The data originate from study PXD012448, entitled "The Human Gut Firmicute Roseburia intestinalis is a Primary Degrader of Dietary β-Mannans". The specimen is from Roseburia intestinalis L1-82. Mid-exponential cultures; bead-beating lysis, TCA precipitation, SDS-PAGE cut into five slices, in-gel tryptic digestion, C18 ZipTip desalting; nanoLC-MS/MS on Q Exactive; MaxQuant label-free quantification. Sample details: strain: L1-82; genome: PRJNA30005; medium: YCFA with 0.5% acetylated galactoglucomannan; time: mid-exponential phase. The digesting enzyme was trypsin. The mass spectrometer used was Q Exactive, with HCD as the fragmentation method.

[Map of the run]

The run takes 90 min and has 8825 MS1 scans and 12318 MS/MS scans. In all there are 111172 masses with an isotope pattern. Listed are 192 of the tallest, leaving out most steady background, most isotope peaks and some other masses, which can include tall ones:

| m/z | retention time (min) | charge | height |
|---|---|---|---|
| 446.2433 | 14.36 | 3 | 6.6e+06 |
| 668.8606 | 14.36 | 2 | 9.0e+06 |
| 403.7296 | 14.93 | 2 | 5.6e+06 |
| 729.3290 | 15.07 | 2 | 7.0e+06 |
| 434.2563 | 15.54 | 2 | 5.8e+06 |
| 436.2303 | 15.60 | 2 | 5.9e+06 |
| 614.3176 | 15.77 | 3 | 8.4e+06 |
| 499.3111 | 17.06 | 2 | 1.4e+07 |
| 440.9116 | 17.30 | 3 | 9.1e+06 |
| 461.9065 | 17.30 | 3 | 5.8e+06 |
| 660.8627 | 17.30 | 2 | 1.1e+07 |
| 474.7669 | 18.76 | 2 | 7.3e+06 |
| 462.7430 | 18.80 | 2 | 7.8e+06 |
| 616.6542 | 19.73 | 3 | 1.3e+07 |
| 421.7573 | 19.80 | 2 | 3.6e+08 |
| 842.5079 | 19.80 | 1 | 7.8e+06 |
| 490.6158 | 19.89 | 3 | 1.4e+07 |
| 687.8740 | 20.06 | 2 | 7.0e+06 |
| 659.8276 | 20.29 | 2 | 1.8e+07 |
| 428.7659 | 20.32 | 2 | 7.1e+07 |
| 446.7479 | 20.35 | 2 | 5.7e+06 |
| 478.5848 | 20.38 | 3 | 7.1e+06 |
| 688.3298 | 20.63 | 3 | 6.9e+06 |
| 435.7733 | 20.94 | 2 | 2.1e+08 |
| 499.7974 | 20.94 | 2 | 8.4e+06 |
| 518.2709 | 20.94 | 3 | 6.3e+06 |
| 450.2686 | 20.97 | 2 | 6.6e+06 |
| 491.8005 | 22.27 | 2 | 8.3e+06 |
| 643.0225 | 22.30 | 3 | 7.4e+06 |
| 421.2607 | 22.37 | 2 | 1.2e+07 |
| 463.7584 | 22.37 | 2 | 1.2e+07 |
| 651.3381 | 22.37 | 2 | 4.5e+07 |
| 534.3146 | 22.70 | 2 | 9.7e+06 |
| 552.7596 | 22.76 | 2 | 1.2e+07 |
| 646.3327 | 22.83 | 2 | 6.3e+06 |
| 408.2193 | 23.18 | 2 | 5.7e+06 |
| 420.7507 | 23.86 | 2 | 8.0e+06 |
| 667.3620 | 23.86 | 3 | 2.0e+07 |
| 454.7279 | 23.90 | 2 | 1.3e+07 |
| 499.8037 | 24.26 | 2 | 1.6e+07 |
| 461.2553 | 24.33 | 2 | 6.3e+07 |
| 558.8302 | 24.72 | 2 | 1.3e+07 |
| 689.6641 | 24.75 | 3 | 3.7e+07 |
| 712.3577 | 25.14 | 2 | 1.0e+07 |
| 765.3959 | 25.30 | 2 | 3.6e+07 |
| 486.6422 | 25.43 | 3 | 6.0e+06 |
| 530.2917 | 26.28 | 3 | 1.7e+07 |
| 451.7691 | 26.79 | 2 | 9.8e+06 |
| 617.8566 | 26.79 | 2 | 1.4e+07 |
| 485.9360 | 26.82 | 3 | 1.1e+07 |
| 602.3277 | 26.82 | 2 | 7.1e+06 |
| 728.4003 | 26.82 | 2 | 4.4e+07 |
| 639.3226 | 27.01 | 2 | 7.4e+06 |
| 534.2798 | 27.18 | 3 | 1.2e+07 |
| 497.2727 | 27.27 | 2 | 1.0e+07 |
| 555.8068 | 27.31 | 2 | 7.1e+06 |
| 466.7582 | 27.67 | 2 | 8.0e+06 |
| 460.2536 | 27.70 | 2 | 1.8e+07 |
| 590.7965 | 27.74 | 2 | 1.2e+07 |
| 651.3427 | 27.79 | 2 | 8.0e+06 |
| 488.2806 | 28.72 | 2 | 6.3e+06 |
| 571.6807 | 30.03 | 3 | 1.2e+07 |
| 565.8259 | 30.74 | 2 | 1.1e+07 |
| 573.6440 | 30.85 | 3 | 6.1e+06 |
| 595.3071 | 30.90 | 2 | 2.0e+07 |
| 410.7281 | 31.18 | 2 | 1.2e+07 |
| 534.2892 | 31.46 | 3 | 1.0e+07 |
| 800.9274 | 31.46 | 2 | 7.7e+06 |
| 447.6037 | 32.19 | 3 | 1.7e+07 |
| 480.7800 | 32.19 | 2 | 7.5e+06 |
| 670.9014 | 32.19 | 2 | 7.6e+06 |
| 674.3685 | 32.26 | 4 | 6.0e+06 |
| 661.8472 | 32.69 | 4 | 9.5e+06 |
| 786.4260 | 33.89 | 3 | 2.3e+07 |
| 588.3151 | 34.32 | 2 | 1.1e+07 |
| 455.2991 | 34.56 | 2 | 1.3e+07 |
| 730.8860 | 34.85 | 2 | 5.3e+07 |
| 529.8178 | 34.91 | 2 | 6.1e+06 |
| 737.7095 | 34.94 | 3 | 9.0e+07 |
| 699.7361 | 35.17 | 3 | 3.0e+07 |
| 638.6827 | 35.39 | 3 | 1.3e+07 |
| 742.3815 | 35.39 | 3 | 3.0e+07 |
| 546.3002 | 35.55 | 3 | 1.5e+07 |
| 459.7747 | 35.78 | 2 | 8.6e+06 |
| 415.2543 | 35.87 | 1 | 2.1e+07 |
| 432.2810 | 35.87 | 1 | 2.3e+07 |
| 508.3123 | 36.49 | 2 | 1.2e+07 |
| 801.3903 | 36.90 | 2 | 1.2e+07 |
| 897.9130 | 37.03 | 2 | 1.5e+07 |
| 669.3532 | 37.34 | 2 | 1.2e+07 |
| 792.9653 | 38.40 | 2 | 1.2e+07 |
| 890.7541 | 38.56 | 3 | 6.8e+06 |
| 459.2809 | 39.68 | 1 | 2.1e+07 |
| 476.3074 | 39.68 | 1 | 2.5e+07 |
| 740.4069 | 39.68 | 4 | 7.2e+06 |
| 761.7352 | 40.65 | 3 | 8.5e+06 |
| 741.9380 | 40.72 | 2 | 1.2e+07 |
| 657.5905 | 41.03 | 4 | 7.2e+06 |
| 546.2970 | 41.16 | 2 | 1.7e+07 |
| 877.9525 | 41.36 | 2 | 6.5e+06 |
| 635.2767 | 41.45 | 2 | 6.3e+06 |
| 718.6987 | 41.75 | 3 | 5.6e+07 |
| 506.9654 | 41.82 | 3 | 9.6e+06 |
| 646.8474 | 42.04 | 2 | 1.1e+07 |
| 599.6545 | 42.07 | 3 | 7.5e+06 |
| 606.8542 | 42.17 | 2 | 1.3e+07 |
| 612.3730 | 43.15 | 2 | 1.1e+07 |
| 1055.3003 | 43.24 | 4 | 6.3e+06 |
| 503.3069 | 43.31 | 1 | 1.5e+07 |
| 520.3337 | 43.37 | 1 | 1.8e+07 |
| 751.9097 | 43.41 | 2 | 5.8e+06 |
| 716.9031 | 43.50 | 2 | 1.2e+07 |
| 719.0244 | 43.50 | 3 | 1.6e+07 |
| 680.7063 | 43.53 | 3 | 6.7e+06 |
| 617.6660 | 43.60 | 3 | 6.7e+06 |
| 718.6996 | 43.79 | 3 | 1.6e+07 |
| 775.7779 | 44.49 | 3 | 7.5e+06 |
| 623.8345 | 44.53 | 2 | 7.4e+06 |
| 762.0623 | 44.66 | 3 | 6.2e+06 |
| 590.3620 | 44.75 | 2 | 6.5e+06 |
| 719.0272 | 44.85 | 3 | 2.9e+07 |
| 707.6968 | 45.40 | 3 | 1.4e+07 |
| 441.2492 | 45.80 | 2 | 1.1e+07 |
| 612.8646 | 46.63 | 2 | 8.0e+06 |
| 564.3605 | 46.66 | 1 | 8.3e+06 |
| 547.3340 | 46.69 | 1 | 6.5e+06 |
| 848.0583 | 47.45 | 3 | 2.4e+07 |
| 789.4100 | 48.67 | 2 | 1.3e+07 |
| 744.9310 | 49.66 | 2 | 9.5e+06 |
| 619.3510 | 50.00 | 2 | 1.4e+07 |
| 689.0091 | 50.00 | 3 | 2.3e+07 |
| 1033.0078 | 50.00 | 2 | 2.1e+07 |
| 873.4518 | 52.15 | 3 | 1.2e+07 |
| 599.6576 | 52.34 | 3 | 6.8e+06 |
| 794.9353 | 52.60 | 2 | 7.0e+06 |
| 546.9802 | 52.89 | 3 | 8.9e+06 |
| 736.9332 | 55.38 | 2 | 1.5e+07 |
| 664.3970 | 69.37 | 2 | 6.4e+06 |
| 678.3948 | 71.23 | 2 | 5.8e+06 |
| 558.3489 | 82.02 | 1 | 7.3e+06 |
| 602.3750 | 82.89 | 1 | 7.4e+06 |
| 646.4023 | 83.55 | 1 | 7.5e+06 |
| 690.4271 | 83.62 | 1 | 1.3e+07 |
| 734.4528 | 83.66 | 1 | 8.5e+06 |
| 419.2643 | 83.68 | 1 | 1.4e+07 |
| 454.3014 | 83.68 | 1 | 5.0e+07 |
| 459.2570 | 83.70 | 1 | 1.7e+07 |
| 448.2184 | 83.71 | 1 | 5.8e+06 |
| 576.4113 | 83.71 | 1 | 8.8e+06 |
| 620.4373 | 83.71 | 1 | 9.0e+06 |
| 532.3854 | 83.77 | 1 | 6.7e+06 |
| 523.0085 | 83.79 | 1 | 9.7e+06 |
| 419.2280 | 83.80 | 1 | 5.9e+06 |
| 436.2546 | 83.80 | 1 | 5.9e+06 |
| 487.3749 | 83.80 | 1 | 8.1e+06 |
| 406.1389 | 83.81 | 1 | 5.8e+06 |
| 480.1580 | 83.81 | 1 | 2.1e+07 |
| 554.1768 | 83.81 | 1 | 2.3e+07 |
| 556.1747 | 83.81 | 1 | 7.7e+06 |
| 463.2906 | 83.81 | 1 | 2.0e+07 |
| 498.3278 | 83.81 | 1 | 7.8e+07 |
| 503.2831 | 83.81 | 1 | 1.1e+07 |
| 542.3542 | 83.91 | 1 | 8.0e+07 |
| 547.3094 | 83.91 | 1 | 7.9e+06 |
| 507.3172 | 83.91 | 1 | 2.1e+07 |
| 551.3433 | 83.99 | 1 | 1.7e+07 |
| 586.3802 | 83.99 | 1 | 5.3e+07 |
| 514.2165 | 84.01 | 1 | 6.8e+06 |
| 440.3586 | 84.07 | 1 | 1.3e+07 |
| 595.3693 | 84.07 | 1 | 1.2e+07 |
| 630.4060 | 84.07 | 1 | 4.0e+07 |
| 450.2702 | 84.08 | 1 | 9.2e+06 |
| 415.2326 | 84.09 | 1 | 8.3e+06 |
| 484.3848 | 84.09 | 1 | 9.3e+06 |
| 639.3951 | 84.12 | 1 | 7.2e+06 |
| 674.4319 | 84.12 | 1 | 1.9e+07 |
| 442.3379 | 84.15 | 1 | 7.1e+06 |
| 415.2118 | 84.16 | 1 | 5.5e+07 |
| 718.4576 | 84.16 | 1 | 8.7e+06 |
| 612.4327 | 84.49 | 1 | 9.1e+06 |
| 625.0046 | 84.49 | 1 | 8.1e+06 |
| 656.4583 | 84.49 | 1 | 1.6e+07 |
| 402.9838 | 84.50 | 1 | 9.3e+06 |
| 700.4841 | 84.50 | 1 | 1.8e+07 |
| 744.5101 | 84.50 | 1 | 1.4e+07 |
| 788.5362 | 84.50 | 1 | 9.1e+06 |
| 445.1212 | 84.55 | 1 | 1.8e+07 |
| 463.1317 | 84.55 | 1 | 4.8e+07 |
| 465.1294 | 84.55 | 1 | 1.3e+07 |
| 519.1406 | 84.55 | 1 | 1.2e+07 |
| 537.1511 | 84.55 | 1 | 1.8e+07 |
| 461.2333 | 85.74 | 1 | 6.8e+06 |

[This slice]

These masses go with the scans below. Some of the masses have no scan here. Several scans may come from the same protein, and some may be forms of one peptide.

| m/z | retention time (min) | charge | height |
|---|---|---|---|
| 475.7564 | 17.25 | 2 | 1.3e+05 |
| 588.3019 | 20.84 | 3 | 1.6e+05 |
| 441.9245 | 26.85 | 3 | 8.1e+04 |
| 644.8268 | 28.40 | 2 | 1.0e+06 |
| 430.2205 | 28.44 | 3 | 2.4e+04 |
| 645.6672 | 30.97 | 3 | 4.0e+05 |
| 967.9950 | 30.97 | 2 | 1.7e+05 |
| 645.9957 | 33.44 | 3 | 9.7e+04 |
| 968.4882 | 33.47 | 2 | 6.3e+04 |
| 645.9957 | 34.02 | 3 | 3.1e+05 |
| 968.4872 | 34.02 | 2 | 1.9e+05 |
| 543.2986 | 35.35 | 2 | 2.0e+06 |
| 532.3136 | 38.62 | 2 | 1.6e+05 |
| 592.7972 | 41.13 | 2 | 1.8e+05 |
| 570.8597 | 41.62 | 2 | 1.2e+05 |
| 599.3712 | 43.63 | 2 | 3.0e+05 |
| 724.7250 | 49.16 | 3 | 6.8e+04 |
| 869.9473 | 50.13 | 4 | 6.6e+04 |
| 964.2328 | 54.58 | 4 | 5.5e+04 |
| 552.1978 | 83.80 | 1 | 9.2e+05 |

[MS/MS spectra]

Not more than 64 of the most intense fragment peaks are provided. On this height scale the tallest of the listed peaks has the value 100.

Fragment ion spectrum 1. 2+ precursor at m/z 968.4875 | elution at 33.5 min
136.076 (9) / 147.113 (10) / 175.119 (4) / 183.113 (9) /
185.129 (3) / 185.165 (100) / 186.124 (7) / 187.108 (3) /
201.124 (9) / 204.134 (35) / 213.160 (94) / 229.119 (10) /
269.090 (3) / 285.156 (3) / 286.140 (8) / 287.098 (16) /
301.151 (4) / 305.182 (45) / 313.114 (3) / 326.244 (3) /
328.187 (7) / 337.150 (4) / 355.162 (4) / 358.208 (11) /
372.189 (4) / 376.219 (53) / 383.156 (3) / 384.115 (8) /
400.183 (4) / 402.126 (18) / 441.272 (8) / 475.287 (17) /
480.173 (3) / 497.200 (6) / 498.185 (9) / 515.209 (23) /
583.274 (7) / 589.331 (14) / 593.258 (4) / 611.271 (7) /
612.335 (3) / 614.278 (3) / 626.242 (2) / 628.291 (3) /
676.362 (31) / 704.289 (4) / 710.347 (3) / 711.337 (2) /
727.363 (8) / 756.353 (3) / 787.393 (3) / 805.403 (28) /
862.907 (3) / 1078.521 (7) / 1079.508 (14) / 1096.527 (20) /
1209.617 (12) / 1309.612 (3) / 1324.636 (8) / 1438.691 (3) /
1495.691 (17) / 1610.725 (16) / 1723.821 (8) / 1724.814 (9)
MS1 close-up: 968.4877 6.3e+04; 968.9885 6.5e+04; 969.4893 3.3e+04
Peak annotations: [(147.113, "y(1) +K"), (204.134, "y(2) +G"), (305.182, "y(3) +T"), (376.219, "y(4) +A"), (475.287, "y(5) +V"), (589.331, "y(6) +N"), (676.362, "y(7) +S"), (805.403, "y(8) +E"), (1096.527, "y(10) +QY"), (1209.617, "y(11) +L"), (1324.636, "y(12) +D"), (1438.691, "y(13) +N"), (1495.691, "y(14) +G"), (1610.725, "y(15) +N[+0.9840]"), (1723.821, "y(16) +L"), (213.160, "b(2) +IV"), (326.244, "b(3) +L"), (441.272, "b(4) +N[+0.9840]"), (612.335, "b(6) +GN"), (727.363, "b(7) +D"), (186.124, "y(2)-18"), (187.108, "y(2)-17"), (358.208, "y(4)-18"), (787.393, "y(8)-18"), (1078.521, "y(10)-18"), (1079.508, "y(10)-17"), (711.337, "y(13)-17^2"), (185.165, "a(2)"), (201.124, "internal-LN[+0.9840]-28"), (229.119, "internal-LN[+0.9840]"), (285.156, "internal-NVA"), (286.140, "internal-LN[+0.9840]G"), (287.098, "internal-N[+0.9840]GN"), (301.151, "internal-SNV"), (328.187, "internal-VLN[+0.9840]"), (372.189, "internal-SNVA"), (400.183, "internal-LN[+0.9840]GN"), (402.126, "internal-N[+0.9840]GND"), (136.076, "Imm-Y"), (1724.814, "y(16) M+1")]
Likeliest peptide: IVLN[+0.9840]GNDLQYESNVATGK (confident, 99%)
Protein: Fibronectin type III domain protein (RIL182_00201, C7GCR3)

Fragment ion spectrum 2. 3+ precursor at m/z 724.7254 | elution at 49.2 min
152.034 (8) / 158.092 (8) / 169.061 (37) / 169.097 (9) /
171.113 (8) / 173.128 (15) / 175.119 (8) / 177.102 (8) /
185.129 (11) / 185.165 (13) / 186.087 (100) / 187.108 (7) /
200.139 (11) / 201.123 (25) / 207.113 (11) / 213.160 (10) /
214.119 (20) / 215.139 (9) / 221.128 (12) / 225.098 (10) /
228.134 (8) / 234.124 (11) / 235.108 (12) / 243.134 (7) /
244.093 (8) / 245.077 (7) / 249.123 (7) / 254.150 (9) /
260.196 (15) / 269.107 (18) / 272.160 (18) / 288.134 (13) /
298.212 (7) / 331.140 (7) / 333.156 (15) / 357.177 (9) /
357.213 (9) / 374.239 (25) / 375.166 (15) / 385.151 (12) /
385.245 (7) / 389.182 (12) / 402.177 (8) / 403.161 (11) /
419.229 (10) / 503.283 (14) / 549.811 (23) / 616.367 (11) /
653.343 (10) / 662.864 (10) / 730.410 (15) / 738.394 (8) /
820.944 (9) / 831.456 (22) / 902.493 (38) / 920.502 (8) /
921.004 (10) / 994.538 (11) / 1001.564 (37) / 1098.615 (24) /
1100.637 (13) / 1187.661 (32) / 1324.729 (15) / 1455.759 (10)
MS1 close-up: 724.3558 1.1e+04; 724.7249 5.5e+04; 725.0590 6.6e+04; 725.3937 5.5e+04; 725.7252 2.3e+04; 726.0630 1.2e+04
Peak annotations: [(260.196, "y(2) +LK"), (374.239, "y(3) +N"), (503.283, "y(4) +E"), (616.367, "y(5) +L"), (730.410, "y(6) +N"), (831.456, "y(7) +T"), (902.493, "y(8) +A"), (1001.564, "y(9) +V"), (1100.637, "y(10) +V"), (1187.661, "y(11) +S"), (1324.729, "y(12) +H"), (662.864, "y(12)^2"), (1455.759, "y(13) +M"), (920.502, "y(17)^2"), (186.087, "b(2) +AN"), (333.156, "b(3) +F"), (357.213, "y(3)-17"), (169.061, "b(2)-17"), (402.177, "b(4)-18"), (403.161, "b(4)-17"), (158.092, "a(2)"), (169.097, "internal-SV-18"), (171.113, "internal-VA"), (173.128, "internal-SL-28"), (185.129, "internal-LA"), (187.108, "internal-SV"), (200.139, "internal-NL-28"), (201.123, "internal-SL"), (207.113, "internal-FS-28"), (215.139, "internal-LE-28"), (225.098, "internal-HS"), (228.134, "internal-NL"), (235.108, "internal-FS"), (243.134, "internal-LE"), (244.093, "internal-EN"), (254.150, "internal-SLA-18"), (269.107, "internal-MH"), (272.160, "internal-SLA"), (298.212, "internal-LAI"), (357.177, "internal-NLE"), (385.245, "internal-SLAI"), (419.229, "internal-FSLA"), (921.004, "y(17)^2 M+1")]
Likeliest peptide: ANFSLAIMHSVVATNLENLK (confident, 99%)
Protein: Major capsid protein (RIL182_02242, C7GC03)

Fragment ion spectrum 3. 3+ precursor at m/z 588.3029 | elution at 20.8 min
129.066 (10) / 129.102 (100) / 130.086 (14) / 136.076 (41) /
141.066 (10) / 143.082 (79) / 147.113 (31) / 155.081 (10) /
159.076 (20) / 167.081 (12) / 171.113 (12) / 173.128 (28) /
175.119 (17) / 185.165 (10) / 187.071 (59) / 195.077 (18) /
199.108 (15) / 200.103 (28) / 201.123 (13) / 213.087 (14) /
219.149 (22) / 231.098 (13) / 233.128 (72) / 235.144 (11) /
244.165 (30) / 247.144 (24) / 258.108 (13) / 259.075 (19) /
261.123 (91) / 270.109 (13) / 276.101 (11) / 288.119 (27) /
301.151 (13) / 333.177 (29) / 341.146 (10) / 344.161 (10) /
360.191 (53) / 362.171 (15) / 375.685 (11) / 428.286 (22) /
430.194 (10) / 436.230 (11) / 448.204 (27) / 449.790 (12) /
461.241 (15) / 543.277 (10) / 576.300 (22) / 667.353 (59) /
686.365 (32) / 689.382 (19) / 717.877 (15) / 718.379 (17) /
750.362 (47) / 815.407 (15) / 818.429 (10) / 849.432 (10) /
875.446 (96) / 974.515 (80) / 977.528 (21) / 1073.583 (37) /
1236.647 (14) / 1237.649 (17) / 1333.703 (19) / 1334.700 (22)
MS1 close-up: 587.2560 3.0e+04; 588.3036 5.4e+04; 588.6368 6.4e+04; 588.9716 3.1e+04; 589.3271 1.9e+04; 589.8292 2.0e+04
Peak annotations: [(147.113, "y(1) +K"), (333.177, "y(3) +GE"), (448.204, "y(4) +D"), (576.300, "y(5) +K"), (689.382, "y(6) +I"), (818.429, "y(7) +E"), (875.446, "y(8) +G"), (974.515, "y(9) +V"), (1073.583, "y(10) +V"), (1236.647, "y(11) +Y"), (1333.703, "y(12) +P"), (667.353, "y(12)^2"), (717.877, "y(13)^2 +T"), (143.082, "b(2) +AA"), (200.103, "b(3) +G"), (430.194, "b(5) +ET"), (129.102, "y(1)-18"), (130.086, "y(1)-17"), (258.108, "internal-AGE"), (270.109, "internal-GET-18"), (288.119, "internal-GET"), (301.151, "internal-KDG"), (344.161, "internal-TPY-18"), (360.191, "internal-PYV"), (362.171, "internal-TPY"), (461.241, "internal-TPYV"), (136.076, "Imm-Y"), (718.379, "y(13)^2 M+1"), (1237.649, "y(11) M+1"), (1334.700, "y(12) M+1")]
Likeliest peptide: AAGETPYVVGEIKDGEK (confident, 99%)
Protein: Phosphoribosylformylglycinamidine cyclo-ligase (purM, A0AAQ2UAS9)

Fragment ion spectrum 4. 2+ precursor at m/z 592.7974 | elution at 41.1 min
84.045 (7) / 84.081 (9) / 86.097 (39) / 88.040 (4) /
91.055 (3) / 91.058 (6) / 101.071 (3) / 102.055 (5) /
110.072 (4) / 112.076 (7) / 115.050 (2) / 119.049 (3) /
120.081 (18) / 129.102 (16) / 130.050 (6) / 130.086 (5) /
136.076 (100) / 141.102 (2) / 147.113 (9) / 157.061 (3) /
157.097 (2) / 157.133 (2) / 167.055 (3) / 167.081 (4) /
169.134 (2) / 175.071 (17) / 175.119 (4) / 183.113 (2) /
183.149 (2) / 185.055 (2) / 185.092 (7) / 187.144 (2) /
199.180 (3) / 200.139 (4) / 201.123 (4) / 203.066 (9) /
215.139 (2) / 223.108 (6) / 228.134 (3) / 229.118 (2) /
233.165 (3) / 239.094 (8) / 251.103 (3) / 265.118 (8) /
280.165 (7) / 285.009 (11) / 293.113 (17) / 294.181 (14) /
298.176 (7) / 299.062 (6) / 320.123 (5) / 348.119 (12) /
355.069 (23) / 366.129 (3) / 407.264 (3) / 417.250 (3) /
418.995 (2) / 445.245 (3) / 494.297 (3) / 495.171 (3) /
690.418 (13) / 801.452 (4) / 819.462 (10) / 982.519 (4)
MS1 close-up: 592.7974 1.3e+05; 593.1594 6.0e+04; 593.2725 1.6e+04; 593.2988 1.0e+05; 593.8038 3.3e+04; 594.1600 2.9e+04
Peak annotations: [(147.113, "y(1) +K"), (294.181, "y(2) +F"), (407.264, "y(3) +I"), (494.297, "y(4) +S"), (690.418, "y(6) +VP"), (819.462, "y(7) +E"), (982.519, "y(8) +Y"), (203.066, "b(2) +DS"), (366.129, "b(3) +Y"), (495.171, "b(4) +E"), (129.102, "y(1)-18"), (130.086, "y(1)-17"), (801.452, "y(7)-18"), (185.055, "b(2)-18"), (348.119, "b(3)-18"), (88.040, "a(1)"), (175.071, "a(2)"), (157.097, "internal-PS-28"), (167.081, "internal-PS-18"), (183.113, "internal-SI-18"), (185.092, "internal-PS"), (201.123, "internal-SI"), (223.108, "internal-SY-28"), (229.118, "internal-EV"), (251.103, "internal-SY"), (265.118, "internal-YE-28"), (280.165, "internal-PSI-18"), (293.113, "internal-YE"), (298.176, "internal-PSI"), (445.245, "internal-PSIF"), (84.045, "Imm-E-18"), (84.081, "Imm-K-17"), (86.097, "Imm-L/I"), (102.055, "Imm-E"), (120.081, "Imm-F"), (136.076, "Imm-Y")]
Likeliest peptide: DSYEVPSIFK (confident, 99%)
Protein: Phosphoribosylformylglycinamidine cyclo-ligase (purM, A0AAQ2UAS9)

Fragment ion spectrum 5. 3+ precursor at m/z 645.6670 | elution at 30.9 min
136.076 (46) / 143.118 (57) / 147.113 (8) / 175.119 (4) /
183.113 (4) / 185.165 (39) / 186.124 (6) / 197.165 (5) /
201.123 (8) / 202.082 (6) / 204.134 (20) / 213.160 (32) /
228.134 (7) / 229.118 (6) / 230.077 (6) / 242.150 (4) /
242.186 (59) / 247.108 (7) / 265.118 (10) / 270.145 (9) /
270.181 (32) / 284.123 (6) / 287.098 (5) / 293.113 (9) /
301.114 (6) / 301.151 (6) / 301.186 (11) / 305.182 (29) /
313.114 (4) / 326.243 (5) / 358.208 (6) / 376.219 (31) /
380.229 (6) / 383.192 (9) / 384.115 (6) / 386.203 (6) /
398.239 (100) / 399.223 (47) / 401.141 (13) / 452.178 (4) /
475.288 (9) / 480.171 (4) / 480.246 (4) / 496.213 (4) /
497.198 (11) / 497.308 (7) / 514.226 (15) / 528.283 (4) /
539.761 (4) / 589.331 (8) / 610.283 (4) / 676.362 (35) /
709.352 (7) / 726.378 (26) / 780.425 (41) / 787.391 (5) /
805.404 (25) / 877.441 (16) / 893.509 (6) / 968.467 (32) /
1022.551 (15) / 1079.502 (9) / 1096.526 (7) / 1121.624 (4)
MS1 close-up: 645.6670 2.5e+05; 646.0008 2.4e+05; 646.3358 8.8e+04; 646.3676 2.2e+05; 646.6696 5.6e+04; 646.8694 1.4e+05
Compared with scan 1, the neutral mass is about 0.98 Da lighter. Shared peaks include that scan's y(2), y(3), y(4), y(5), y(6), y(7), y(8) and y(10). Shifted by that mass: that scan's b(7) to 726.378.
Peak annotations: [(147.113, "y(1) +K"), (204.134, "y(2) +G"), (305.182, "y(3) +T"), (376.219, "y(4) +A"), (475.288, "y(5) +V"), (589.331, "y(6) +N"), (676.362, "y(7) +S"), (805.404, "y(8) +E"), (968.467, "y(9) +Y"), (1096.526, "y(10) +Q"), (213.160, "b(2) +IV"), (326.243, "b(3) +L"), (497.308, "b(5) +NG"), (726.378, "b(7) +ND"), (186.124, "y(2)-18"), (358.208, "y(4)-18"), (787.391, "y(8)-18"), (1079.502, "y(10)-17"), (539.761, "y(10)-18^2"), (709.352, "b(7)-17"), (185.165, "a(2)"), (287.098, "internal-GND"), (301.151, "internal-SNV"), (386.203, "internal-NVAT"), (401.141, "internal-NGND"), (136.076, "Imm-Y")]
Likeliest peptide: IVLNGNDLQYESNVATGK (confident, 99%)
Protein: Fibronectin type III domain protein (RIL182_00201, C7GCR3)

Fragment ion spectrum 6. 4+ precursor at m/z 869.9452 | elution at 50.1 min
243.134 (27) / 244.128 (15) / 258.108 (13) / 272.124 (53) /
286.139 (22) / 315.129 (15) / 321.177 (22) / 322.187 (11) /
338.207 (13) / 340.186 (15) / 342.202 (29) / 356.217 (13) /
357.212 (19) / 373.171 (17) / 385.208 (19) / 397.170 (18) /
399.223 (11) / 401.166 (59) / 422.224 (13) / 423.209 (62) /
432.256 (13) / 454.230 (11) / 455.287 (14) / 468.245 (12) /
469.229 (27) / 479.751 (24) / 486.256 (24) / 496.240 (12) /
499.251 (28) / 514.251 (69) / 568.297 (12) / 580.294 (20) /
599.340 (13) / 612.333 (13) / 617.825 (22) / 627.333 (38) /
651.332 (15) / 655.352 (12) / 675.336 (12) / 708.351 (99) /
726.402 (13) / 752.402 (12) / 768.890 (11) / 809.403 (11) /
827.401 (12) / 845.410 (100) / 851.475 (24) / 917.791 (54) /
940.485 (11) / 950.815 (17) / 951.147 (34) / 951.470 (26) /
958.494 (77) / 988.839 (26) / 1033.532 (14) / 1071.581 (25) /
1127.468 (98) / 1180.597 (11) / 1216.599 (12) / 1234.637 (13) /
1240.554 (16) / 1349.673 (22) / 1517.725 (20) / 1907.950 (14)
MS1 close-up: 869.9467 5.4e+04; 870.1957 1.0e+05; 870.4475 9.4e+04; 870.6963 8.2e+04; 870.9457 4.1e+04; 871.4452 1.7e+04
Peak annotations: [(321.177, "y(3) +SSK"), (422.224, "y(4) +T"), (580.294, "y(6) +SA"), (651.332, "y(7) +A"), (708.351, "y(8) +G"), (845.410, "y(9) +H"), (423.209, "y(9)^2"), (958.494, "y(10) +I"), (479.751, "y(10)^2"), (1071.581, "y(11) +I"), (1234.637, "y(12) +Y"), (617.825, "y(12)^2"), (1349.673, "y(13) +D"), (675.336, "y(13)^2"), (917.791, "y(26)^3"), (950.815, "y(27)^3 +V"), (272.124, "b(3) +GDV"), (401.166, "b(4) +E"), (514.251, "b(5) +L"), (627.333, "b(6) +L"), (726.402, "b(7) +V"), (827.401, "y(9)-18"), (940.485, "y(10)-18"), (496.240, "b(5)-18"), (244.128, "a(3)"), (373.171, "a(4)"), (486.256, "a(5)"), (599.340, "a(6)"), (243.134, "internal-EL"), (286.139, "internal-GDI"), (338.207, "internal-ELL-18"), (342.202, "internal-VEL"), (356.217, "internal-ELL"), (385.208, "internal-LVGD"), (455.287, "internal-VELL"), (951.147, "y(27)^3 M+1")]
Likeliest peptide: GDVELLVGDINRPVVYSDSVDYIIHGASATSSK (probable, 90%)
Protein: NAD dependent epimerase/dehydratase family protein (ROSINTL182_06543, C7G9G4)

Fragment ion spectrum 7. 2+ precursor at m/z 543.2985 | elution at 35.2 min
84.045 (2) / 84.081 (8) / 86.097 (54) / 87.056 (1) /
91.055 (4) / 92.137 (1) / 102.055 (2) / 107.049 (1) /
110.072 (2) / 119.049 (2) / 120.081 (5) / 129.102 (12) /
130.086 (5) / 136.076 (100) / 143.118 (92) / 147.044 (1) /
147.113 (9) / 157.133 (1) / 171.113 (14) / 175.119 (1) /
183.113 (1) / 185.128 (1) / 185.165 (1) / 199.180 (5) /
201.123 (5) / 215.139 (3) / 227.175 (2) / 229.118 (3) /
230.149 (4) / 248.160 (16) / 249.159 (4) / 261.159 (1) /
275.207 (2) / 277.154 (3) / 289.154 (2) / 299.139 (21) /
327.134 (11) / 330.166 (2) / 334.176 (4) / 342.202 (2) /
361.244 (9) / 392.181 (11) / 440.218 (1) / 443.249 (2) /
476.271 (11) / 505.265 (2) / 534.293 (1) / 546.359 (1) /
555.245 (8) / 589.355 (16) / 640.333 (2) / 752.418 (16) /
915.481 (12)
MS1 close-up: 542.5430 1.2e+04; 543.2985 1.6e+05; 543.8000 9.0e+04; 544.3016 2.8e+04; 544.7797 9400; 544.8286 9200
Peak annotations: [(147.113, "y(1) +K"), (248.160, "y(2) +T"), (361.244, "y(3) +I"), (476.271, "y(4) +D"), (589.355, "y(5) +L"), (752.418, "y(6) +Y"), (915.481, "y(7) +Y"), (171.113, "b(2) +GI"), (334.176, "b(3) +Y"), (129.102, "y(1)-18"), (130.086, "y(1)-17"), (230.149, "y(2)-18"), (143.118, "a(2)"), (534.293, "p-18^2"), (201.123, "internal-LD-28"), (215.139, "internal-IT"), (229.118, "internal-LD"), (249.159, "internal-IY-28"), (277.154, "internal-IY"), (299.139, "internal-YY-28"), (327.134, "internal-YY"), (330.166, "internal-DIT"), (342.202, "internal-LDI"), (392.181, "internal-YLD"), (440.218, "internal-IYY"), (443.249, "internal-LDIT"), (505.265, "internal-YLDI"), (555.245, "internal-YYLD"), (84.081, "Imm-K-17"), (86.097, "Imm-L/I"), (136.076, "Imm-Y")]
Likeliest peptide: GIYYLDITK (confident, 99%)
Protein: Fibronectin type III domain protein (RIL182_00201, C7GCR3)

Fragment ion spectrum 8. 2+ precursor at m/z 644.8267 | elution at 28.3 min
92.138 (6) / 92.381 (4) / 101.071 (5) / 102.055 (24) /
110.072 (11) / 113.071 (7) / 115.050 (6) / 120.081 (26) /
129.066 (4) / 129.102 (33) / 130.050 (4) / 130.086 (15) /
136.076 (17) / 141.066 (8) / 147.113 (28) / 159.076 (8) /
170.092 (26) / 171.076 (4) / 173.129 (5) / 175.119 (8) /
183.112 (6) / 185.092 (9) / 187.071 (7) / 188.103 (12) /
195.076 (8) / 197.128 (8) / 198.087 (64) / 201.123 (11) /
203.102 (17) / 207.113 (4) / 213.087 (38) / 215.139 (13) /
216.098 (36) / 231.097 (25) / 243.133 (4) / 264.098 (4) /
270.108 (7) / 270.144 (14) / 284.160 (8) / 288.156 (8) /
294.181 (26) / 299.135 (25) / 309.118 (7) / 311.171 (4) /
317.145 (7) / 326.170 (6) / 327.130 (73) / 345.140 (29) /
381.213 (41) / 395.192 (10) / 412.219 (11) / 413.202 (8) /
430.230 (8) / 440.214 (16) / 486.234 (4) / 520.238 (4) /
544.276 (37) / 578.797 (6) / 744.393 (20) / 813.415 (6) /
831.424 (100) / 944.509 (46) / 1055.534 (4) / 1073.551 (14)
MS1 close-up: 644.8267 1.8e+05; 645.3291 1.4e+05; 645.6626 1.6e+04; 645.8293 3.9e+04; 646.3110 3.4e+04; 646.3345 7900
Peak annotations: [(147.113, "y(1) +K"), (294.181, "y(2) +F"), (381.213, "y(3) +S"), (544.276, "y(4) +Y"), (744.393, "y(6) +TV"), (831.424, "y(7) +S"), (944.509, "y(8) +I"), (1073.551, "y(9) +E"), (115.050, "b(2) +GG"), (216.098, "b(3) +T"), (345.140, "b(4) +E"), (129.102, "y(1)-18"), (130.086, "y(1)-17"), (813.415, "y(7)-18"), (1055.534, "y(9)-18"), (578.797, "y(10)-18^2"), (198.087, "b(3)-18"), (327.130, "b(4)-18"), (440.214, "b(5)-18"), (188.103, "a(3)"), (317.145, "a(4)"), (141.066, "internal-GT-18"), (159.076, "internal-GT"), (173.129, "internal-IS-28"), (183.112, "internal-IS-18"), (201.123, "internal-IS"), (203.102, "internal-TE-28"), (213.087, "internal-TE-18"), (215.139, "internal-EI-28"), (231.097, "internal-TE"), (243.133, "internal-EI"), (270.144, "internal-STV-18"), (288.156, "internal-STV"), (102.055, "Imm-E"), (120.081, "Imm-F"), (136.076, "Imm-Y")]
Likeliest peptide: GGTEISTVYSFK (confident, 99%)
Protein: Fibronectin type III domain protein (RIL182_00201, C7GCR3)

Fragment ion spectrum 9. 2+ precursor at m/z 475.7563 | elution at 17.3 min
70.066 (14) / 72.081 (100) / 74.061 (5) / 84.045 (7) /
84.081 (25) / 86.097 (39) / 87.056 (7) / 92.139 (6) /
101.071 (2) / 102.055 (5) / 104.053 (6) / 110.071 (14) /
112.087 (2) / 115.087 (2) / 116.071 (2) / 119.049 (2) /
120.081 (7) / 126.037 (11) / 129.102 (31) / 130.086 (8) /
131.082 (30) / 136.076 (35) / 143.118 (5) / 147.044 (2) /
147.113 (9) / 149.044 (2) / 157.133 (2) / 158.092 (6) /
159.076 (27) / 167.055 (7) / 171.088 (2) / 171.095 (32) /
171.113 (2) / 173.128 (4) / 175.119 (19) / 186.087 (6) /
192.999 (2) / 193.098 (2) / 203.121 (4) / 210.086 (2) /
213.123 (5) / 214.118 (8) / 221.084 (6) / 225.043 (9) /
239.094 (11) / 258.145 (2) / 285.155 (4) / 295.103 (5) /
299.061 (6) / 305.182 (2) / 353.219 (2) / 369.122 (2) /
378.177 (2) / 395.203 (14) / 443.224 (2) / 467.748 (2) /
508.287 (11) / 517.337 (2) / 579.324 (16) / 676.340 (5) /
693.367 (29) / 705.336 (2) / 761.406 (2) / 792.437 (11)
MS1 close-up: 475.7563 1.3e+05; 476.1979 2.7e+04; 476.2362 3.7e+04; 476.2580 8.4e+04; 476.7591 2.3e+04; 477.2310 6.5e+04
Peak annotations: [(175.119, "y(1) +R"), (395.203, "y(3) +GY"), (508.287, "y(4) +I"), (579.324, "y(5) +A"), (693.367, "y(6) +N"), (792.437, "y(7) +V"), (159.076, "b(2) +SA"), (258.145, "b(3) +V"), (443.224, "b(5) +NA"), (158.092, "y(1)-17"), (378.177, "y(3)-17"), (676.340, "y(6)-17"), (131.082, "a(2)"), (143.118, "internal-AV-28"), (171.113, "internal-AV"), (186.087, "internal-NA"), (214.118, "internal-VN"), (285.155, "internal-AVN"), (72.081, "Imm-V"), (86.097, "Imm-L/I"), (87.056, "Imm-N"), (112.087, "Imm-R-17"), (136.076, "Imm-Y")]
Likeliest peptide: SAVNAIGYR (confident, 99%)
Protein: Fibronectin type III domain protein (RIL182_00201, C7GCR3)

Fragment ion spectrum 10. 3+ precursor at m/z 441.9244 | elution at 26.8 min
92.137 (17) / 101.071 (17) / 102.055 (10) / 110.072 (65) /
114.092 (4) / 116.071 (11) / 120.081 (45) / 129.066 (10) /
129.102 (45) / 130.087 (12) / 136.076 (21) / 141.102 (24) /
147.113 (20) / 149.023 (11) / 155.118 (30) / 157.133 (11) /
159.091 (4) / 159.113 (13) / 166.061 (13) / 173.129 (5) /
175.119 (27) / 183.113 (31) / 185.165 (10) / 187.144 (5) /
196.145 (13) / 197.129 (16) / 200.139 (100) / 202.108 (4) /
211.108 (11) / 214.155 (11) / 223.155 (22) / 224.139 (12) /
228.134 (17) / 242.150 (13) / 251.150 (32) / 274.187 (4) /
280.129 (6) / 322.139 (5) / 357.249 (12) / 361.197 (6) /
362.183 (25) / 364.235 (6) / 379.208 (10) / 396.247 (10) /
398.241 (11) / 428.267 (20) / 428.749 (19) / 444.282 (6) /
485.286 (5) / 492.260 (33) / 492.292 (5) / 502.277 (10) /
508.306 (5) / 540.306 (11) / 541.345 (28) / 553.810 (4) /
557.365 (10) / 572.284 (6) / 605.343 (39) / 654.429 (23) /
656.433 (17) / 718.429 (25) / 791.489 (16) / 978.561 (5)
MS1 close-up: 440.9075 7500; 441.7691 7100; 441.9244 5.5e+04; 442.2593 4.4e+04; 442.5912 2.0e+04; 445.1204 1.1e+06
Peak annotations: [(175.119, "y(1) +R"), (274.187, "y(2) +V"), (492.260, "y(4) +AM[+15.9949]"), (605.343, "y(5) +I"), (718.429, "y(6) +I"), (228.134, "b(2) +NL"), (541.345, "y(5)-64"), (654.429, "y(6)-64"), (791.489, "y(7)-64"), (540.306, "y(9)-17^2"), (211.108, "b(2)-17"), (200.139, "a(2)"), (364.235, "internal-IHI"), (379.208, "internal-QIH"), (492.292, "internal-LQIH"), (101.071, "Imm-Q"), (110.072, "Imm-H")]
Likeliest peptide: NLQIHIIAM[+15.9949]VR (confident, 99%)
Protein: NAD dependent epimerase/dehydratase family protein (ROSINTL182_06543, C7G9G4)

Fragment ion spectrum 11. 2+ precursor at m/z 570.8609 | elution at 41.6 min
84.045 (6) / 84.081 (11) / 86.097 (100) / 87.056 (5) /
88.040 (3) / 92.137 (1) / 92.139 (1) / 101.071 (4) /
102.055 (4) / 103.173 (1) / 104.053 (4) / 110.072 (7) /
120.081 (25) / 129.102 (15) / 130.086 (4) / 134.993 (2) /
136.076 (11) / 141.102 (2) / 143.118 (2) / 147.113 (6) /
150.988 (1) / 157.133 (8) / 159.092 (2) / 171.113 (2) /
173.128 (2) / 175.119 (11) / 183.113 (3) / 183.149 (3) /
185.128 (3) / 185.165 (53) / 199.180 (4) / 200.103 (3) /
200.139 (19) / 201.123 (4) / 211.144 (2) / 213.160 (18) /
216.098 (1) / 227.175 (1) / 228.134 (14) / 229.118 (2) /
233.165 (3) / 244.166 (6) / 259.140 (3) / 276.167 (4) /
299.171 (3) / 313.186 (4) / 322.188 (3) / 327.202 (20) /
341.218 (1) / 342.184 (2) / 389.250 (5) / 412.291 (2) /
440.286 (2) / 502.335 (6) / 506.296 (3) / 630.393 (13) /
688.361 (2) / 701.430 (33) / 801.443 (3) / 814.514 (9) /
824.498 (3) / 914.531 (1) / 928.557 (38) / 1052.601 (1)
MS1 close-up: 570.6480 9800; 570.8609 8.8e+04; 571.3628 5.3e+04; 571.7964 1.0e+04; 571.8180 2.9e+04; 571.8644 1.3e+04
Peak annotations: [(175.119, "y(1) +R"), (276.167, "y(2) +T"), (389.250, "y(3) +I"), (502.335, "y(4) +I"), (630.393, "y(5) +Q"), (701.430, "y(6) +A"), (814.514, "y(7) +I"), (928.557, "y(8) +N"), (213.160, "b(2) +VI"), (327.202, "b(3) +N"), (440.286, "b(4) +I"), (259.140, "y(2)-17"), (185.165, "a(2)"), (412.291, "a(4)"), (157.133, "internal-IA-28"), (185.128, "internal-IA"), (199.180, "internal-II-28"), (200.103, "internal-AQ"), (200.139, "internal-IN-28"), (227.175, "internal-II"), (228.134, "internal-IN"), (299.171, "internal-NIA"), (313.186, "internal-IAQ"), (341.218, "internal-INI"), (84.045, "Imm-Q-17"), (86.097, "Imm-L/I"), (87.056, "Imm-N"), (101.071, "Imm-Q")]
Likeliest peptide: VINIAQIITR (confident, 99%)
Protein: Major capsid protein (RIL182_02242, C7GC03)

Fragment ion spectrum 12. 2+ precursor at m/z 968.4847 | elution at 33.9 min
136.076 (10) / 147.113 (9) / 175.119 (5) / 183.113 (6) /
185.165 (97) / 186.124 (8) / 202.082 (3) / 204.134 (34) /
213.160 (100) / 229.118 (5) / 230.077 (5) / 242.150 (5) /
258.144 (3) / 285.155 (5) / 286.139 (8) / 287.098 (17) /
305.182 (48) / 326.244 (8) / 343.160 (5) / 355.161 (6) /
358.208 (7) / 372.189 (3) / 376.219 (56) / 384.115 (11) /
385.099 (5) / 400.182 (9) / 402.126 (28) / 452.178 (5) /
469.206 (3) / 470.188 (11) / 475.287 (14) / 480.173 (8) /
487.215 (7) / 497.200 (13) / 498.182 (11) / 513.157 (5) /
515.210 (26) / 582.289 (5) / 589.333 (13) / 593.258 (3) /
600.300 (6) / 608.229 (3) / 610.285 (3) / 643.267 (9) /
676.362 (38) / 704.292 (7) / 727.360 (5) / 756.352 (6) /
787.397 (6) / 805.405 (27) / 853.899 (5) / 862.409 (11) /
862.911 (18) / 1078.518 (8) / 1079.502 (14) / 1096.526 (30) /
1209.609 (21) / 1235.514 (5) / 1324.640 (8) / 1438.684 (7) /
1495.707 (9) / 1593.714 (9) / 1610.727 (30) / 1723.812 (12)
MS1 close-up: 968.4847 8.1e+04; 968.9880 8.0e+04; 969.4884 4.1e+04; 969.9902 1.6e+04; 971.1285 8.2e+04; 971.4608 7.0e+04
Same precursor as scan 1 and at about the same time. The peaks in common include scan 1's y(8), y(10), y(11), y(12), y(13), y(14), y(15) and y(16).
Peak annotations: [(147.113, "y(1) +K"), (204.134, "y(2) +G"), (305.182, "y(3) +T"), (376.219, "y(4) +A"), (475.287, "y(5) +V"), (589.333, "y(6) +N"), (676.362, "y(7) +S"), (805.405, "y(8) +E"), (1096.526, "y(10) +QY"), (1209.609, "y(11) +L"), (1324.640, "y(12) +D"), (1438.684, "y(13) +N"), (1495.707, "y(14) +G"), (1610.727, "y(15) +N[+0.9840]"), (1723.812, "y(16) +L"), (862.409, "y(16)^2"), (213.160, "b(2) +IV"), (326.244, "b(3) +L"), (727.360, "b(7)"), (186.124, "y(2)-18"), (358.208, "y(4)-18"), (787.397, "y(8)-18"), (1078.518, "y(10)-18"), (1079.502, "y(10)-17"), (1593.714, "y(15)-17"), (853.899, "y(16)-17^2"), (185.165, "a(2)"), (202.082, "internal-SN"), (229.118, "internal-LN[+0.9840]"), (230.077, "internal-ND"), (242.150, "internal-LQ"), (285.155, "internal-NVA"), (286.139, "internal-LN[+0.9840]G"), (287.098, "internal-N[+0.9840]GN"), (343.160, "internal-NDL"), (372.189, "internal-SNVA"), (400.182, "internal-LN[+0.9840]GN"), (402.126, "internal-N[+0.9840]GND"), (136.076, "Imm-Y"), (862.911, "y(16)^2 M+1")]
Likeliest peptide: IVLN[+0.9840]GNDLQYESNVATGK (confident, 99%)
Protein: Fibronectin type III domain protein (RIL182_00201, C7GCR3)

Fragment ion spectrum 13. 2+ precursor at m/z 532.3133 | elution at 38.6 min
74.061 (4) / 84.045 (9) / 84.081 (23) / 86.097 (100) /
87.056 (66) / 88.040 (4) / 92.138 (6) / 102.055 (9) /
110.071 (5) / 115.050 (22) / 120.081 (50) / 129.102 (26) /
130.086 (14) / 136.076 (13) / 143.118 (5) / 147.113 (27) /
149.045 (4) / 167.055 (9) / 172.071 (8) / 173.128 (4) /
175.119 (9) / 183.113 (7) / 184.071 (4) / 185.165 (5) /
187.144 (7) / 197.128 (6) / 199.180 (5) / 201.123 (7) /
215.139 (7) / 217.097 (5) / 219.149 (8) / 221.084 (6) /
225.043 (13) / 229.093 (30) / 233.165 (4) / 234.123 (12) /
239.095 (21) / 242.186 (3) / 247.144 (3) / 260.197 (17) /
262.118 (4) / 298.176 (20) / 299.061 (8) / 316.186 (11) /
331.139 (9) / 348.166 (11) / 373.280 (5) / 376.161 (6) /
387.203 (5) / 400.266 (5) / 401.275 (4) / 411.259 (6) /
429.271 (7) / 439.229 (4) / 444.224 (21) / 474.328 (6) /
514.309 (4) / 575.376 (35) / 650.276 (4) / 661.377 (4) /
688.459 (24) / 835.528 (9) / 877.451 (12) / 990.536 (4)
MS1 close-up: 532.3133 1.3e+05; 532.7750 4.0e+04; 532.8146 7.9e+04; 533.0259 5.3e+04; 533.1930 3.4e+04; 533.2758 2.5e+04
Peak annotations: [(147.113, "y(1) +K"), (260.197, "y(2) +I"), (373.280, "y(3) +L"), (474.328, "y(4) +T"), (575.376, "y(5) +T"), (688.459, "y(6) +I"), (835.528, "y(7) +F"), (115.050, "b(2) +GG"), (229.093, "b(3) +N"), (376.161, "b(4) +F"), (129.102, "y(1)-18"), (130.086, "y(1)-17"), (242.186, "y(2)-18"), (87.056, "a(2)"), (348.166, "a(4)"), (172.071, "internal-GN"), (187.144, "internal-IT-28"), (197.128, "internal-IT-18"), (215.139, "internal-IT"), (234.123, "internal-NF-28"), (262.118, "internal-NF"), (298.176, "internal-ITT-18"), (316.186, "internal-ITT"), (429.271, "internal-ITTL"), (74.061, "Imm-T"), (84.081, "Imm-K-17"), (86.097, "Imm-L/I"), (120.081, "Imm-F")]
Likeliest peptide: GGNFITTLIK (confident, 99%)
Protein: Major capsid protein (RIL182_02242, C7GC03)
Probable second peptide in the scan: YKDQDIEFVISEFNPKR (4+), giving y(1) 175.119, y(3) 400.266, y(4) 514.309, b(5) 650.276, y(5) 661.377, y(7) 877.451, y(8) 990.536

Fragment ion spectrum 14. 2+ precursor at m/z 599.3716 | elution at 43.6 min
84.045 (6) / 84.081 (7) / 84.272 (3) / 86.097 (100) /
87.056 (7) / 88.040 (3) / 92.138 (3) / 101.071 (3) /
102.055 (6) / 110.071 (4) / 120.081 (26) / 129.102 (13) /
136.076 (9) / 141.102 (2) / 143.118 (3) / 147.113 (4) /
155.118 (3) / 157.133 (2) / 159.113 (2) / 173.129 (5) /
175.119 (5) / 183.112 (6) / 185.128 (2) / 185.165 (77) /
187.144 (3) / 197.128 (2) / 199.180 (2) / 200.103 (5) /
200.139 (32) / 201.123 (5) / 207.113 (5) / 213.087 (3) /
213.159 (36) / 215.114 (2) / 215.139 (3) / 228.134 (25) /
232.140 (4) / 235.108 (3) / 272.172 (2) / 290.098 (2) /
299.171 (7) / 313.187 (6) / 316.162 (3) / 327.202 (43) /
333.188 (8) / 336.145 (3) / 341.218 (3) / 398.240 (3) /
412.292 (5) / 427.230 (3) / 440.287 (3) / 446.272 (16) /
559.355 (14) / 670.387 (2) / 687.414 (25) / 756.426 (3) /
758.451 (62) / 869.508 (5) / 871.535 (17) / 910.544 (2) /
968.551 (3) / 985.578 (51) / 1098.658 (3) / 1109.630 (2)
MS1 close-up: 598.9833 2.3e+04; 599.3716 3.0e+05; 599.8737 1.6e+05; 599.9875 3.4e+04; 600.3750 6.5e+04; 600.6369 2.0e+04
Against scan 11, this peptide measures about 57.02 Da heavier. The peaks in common include scan 11's b(2), b(3) and b(4). Shifted by that mass: that scan's y(1) to 232.140 (y(2) here), y(2) to 333.188 (y(3) here), y(3) to 446.272 (y(4) here), y(4) to 559.355 (y(5) here), y(5) to 687.414 (y(6) here).
Peak annotations: [(232.140, "y(2) +RG"), (333.188, "y(3) +T"), (446.272, "y(4) +I"), (559.355, "y(5) +I"), (687.414, "y(6) +Q"), (758.451, "y(7) +A"), (871.535, "y(8) +I"), (985.578, "y(9) +N"), (1098.658, "y(10) +I"), (213.159, "b(2) +VI"), (327.202, "b(3) +N"), (440.287, "b(4) +I"), (215.114, "y(2)-17"), (316.162, "y(3)-17"), (670.387, "y(6)-17"), (968.551, "y(9)-17"), (185.165, "a(2)"), (412.292, "a(4)"), (157.133, "internal-IA-28"), (185.128, "internal-IA"), (187.144, "internal-IT-28"), (197.128, "internal-IT-18"), (200.103, "internal-AQ"), (200.139, "internal-IN-28"), (215.139, "internal-IT"), (228.134, "internal-IN"), (299.171, "internal-NIA"), (313.187, "internal-IAQ"), (341.218, "internal-INI"), (427.230, "internal-NIAQ"), (84.045, "Imm-Q-17"), (86.097, "Imm-L/I"), (87.056, "Imm-N"), (101.071, "Imm-Q")]
Likeliest peptide: VINIAQIITRG (confident, 99%)
Protein: Major capsid protein (RIL182_02242, C7GC03)

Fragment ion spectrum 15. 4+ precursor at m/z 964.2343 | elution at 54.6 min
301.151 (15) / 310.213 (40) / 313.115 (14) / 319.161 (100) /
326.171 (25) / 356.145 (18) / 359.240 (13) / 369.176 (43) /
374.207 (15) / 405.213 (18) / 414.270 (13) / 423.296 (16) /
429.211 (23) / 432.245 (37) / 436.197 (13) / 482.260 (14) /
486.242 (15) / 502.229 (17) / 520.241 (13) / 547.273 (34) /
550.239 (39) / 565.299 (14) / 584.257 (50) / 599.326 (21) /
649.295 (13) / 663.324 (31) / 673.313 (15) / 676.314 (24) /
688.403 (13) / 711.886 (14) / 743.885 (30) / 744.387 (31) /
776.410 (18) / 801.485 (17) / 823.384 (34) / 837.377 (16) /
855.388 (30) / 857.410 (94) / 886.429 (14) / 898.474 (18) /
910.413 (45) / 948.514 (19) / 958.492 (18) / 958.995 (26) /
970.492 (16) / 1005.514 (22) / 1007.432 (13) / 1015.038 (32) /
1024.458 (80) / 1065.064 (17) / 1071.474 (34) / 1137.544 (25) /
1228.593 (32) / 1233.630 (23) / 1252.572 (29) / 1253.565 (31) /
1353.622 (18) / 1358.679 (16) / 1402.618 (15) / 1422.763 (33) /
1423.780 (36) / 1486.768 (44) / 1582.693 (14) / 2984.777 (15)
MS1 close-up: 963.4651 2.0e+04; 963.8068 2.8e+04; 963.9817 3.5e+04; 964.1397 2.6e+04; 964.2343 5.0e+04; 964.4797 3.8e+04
Peak annotations: no assignments
Likeliest peptide: no reliable match

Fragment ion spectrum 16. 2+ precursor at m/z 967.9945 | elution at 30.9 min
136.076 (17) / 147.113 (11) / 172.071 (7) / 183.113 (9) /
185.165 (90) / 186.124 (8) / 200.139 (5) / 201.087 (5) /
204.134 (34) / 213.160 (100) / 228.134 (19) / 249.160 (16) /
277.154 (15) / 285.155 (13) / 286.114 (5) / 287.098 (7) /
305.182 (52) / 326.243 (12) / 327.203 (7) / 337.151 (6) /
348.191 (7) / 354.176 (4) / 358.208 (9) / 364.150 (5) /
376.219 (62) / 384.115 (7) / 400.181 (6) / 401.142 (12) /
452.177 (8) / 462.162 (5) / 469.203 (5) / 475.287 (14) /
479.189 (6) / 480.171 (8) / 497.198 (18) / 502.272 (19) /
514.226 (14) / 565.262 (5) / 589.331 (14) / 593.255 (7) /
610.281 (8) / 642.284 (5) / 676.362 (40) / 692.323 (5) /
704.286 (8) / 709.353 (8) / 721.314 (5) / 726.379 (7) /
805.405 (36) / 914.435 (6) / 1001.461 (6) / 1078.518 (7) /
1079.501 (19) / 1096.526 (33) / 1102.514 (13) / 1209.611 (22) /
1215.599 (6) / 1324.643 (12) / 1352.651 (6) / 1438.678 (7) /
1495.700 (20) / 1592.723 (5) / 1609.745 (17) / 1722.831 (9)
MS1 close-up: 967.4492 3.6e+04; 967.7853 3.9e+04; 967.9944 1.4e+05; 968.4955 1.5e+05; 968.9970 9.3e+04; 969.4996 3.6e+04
Same neutral mass as scan 5, in a different charge state and at about the same time. The peaks in common include scan 5's y(2), y(3), y(4), y(5), y(6), y(7), y(8) and y(10).
Peak annotations: [(147.113, "y(1) +K"), (204.134, "y(2) +G"), (305.182, "y(3) +T"), (376.219, "y(4) +A"), (475.287, "y(5) +V"), (589.331, "y(6) +N"), (676.362, "y(7) +S"), (805.405, "y(8) +E"), (1096.526, "y(10) +QY"), (1209.611, "y(11) +L"), (1324.643, "y(12) +D"), (1438.678, "y(13) +N"), (1495.700, "y(14) +G"), (1609.745, "y(15) +N"), (1722.831, "y(16) +L"), (213.160, "b(2) +IV"), (326.243, "b(3) +L"), (726.379, "b(7)"), (186.124, "y(2)-18"), (358.208, "y(4)-18"), (1078.518, "y(10)-18"), (1079.501, "y(10)-17"), (1592.723, "y(15)-17"), (709.353, "b(7)-17"), (185.165, "a(2)"), (172.071, "internal-NG"), (200.139, "internal-LN-28"), (228.134, "internal-LN"), (285.155, "internal-LNG"), (286.114, "internal-NGN"), (287.098, "internal-GND"), (327.203, "internal-VLN"), (400.181, "internal-GNDL"), (401.142, "internal-NGND"), (136.076, "Imm-Y")]
Likeliest peptide: IVLNGNDLQYESNVATGK (confident, 99%)
Protein: Fibronectin type III domain protein (RIL182_00201, C7GCR3)

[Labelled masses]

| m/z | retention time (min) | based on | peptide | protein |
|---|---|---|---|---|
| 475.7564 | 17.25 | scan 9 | SAVNAIGYR | Fibronectin type III domain protein (C7GCR3) |
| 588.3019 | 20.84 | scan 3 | AAGETPYVVGEIKDGEK | purM |
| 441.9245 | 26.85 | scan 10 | NLQIHIIAM[+15.9949]VR | NAD dependent epimerase/dehydratase family protein (C7G9G4) |
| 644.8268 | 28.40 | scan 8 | GGTEISTVYSFK | Fibronectin type III domain protein (C7GCR3) |
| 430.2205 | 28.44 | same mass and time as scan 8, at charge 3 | GGTEISTVYSFK | Fibronectin type III domain protein (C7GCR3) |
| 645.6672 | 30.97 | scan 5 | IVLNGNDLQYESNVATGK | Fibronectin type III domain protein (C7GCR3) |
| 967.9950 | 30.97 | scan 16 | IVLNGNDLQYESNVATGK | Fibronectin type III domain protein (C7GCR3) |
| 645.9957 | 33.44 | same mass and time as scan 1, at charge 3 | IVLN[+0.9840]GNDLQYESNVATGK | Fibronectin type III domain protein (C7GCR3) |
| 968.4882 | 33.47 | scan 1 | IVLN[+0.9840]GNDLQYESNVATGK | Fibronectin type III domain protein (C7GCR3) |
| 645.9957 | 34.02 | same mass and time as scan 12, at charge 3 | IVLN[+0.9840]GNDLQYESNVATGK | Fibronectin type III domain protein (C7GCR3) |
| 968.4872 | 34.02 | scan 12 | IVLN[+0.9840]GNDLQYESNVATGK | Fibronectin type III domain protein (C7GCR3) |
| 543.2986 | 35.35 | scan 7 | GIYYLDITK | Fibronectin type III domain protein (C7GCR3) |
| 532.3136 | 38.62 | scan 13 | GGNFITTLIK | Major capsid protein (C7GC03) |
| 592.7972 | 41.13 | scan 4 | DSYEVPSIFK | purM |
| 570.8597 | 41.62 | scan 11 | VINIAQIITR | Major capsid protein (C7GC03) |
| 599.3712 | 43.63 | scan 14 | VINIAQIITRG | Major capsid protein (C7GC03) |
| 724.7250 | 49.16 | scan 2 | ANFSLAIMHSVVATNLENLK | Major capsid protein (C7GC03) |
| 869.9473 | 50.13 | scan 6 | GDVELLVGDINRPVVYSDSVDYIIHGASATSSK | NAD dependent epimerase/dehydratase family protein (C7G9G4) |
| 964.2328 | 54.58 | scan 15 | unlabelled | - |
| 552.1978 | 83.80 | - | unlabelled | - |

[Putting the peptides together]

- Scans 1, 5, 7, 8, 9, 12 and 16: 4 peptides of Fibronectin type III domain protein (RIL182_00201, C7GCR3). These scans cover residues 94-111, 123-143 and 174-182 of its 246 residues.
- Scans 2, 11, 13 and 14: 4 peptides of Major capsid protein (RIL182_02242, C7GC03). These scans cover residues 50-59, 181-200 and 340-350 of its 350 residues.
- Scans 3 and 4: 2 peptides of Phosphoribosylformylglycinamidine cyclo-ligase (purM, A0AAQ2UAS9). These scans cover residues 270-279 and 320-336 of its 341 residues.
- Scans 6 and 10: 2 peptides of NAD dependent epimerase/dehydratase family protein (ROSINTL182_06543, C7G9G4). These scans cover residues 77-87 and 103-135 of its 373 residues.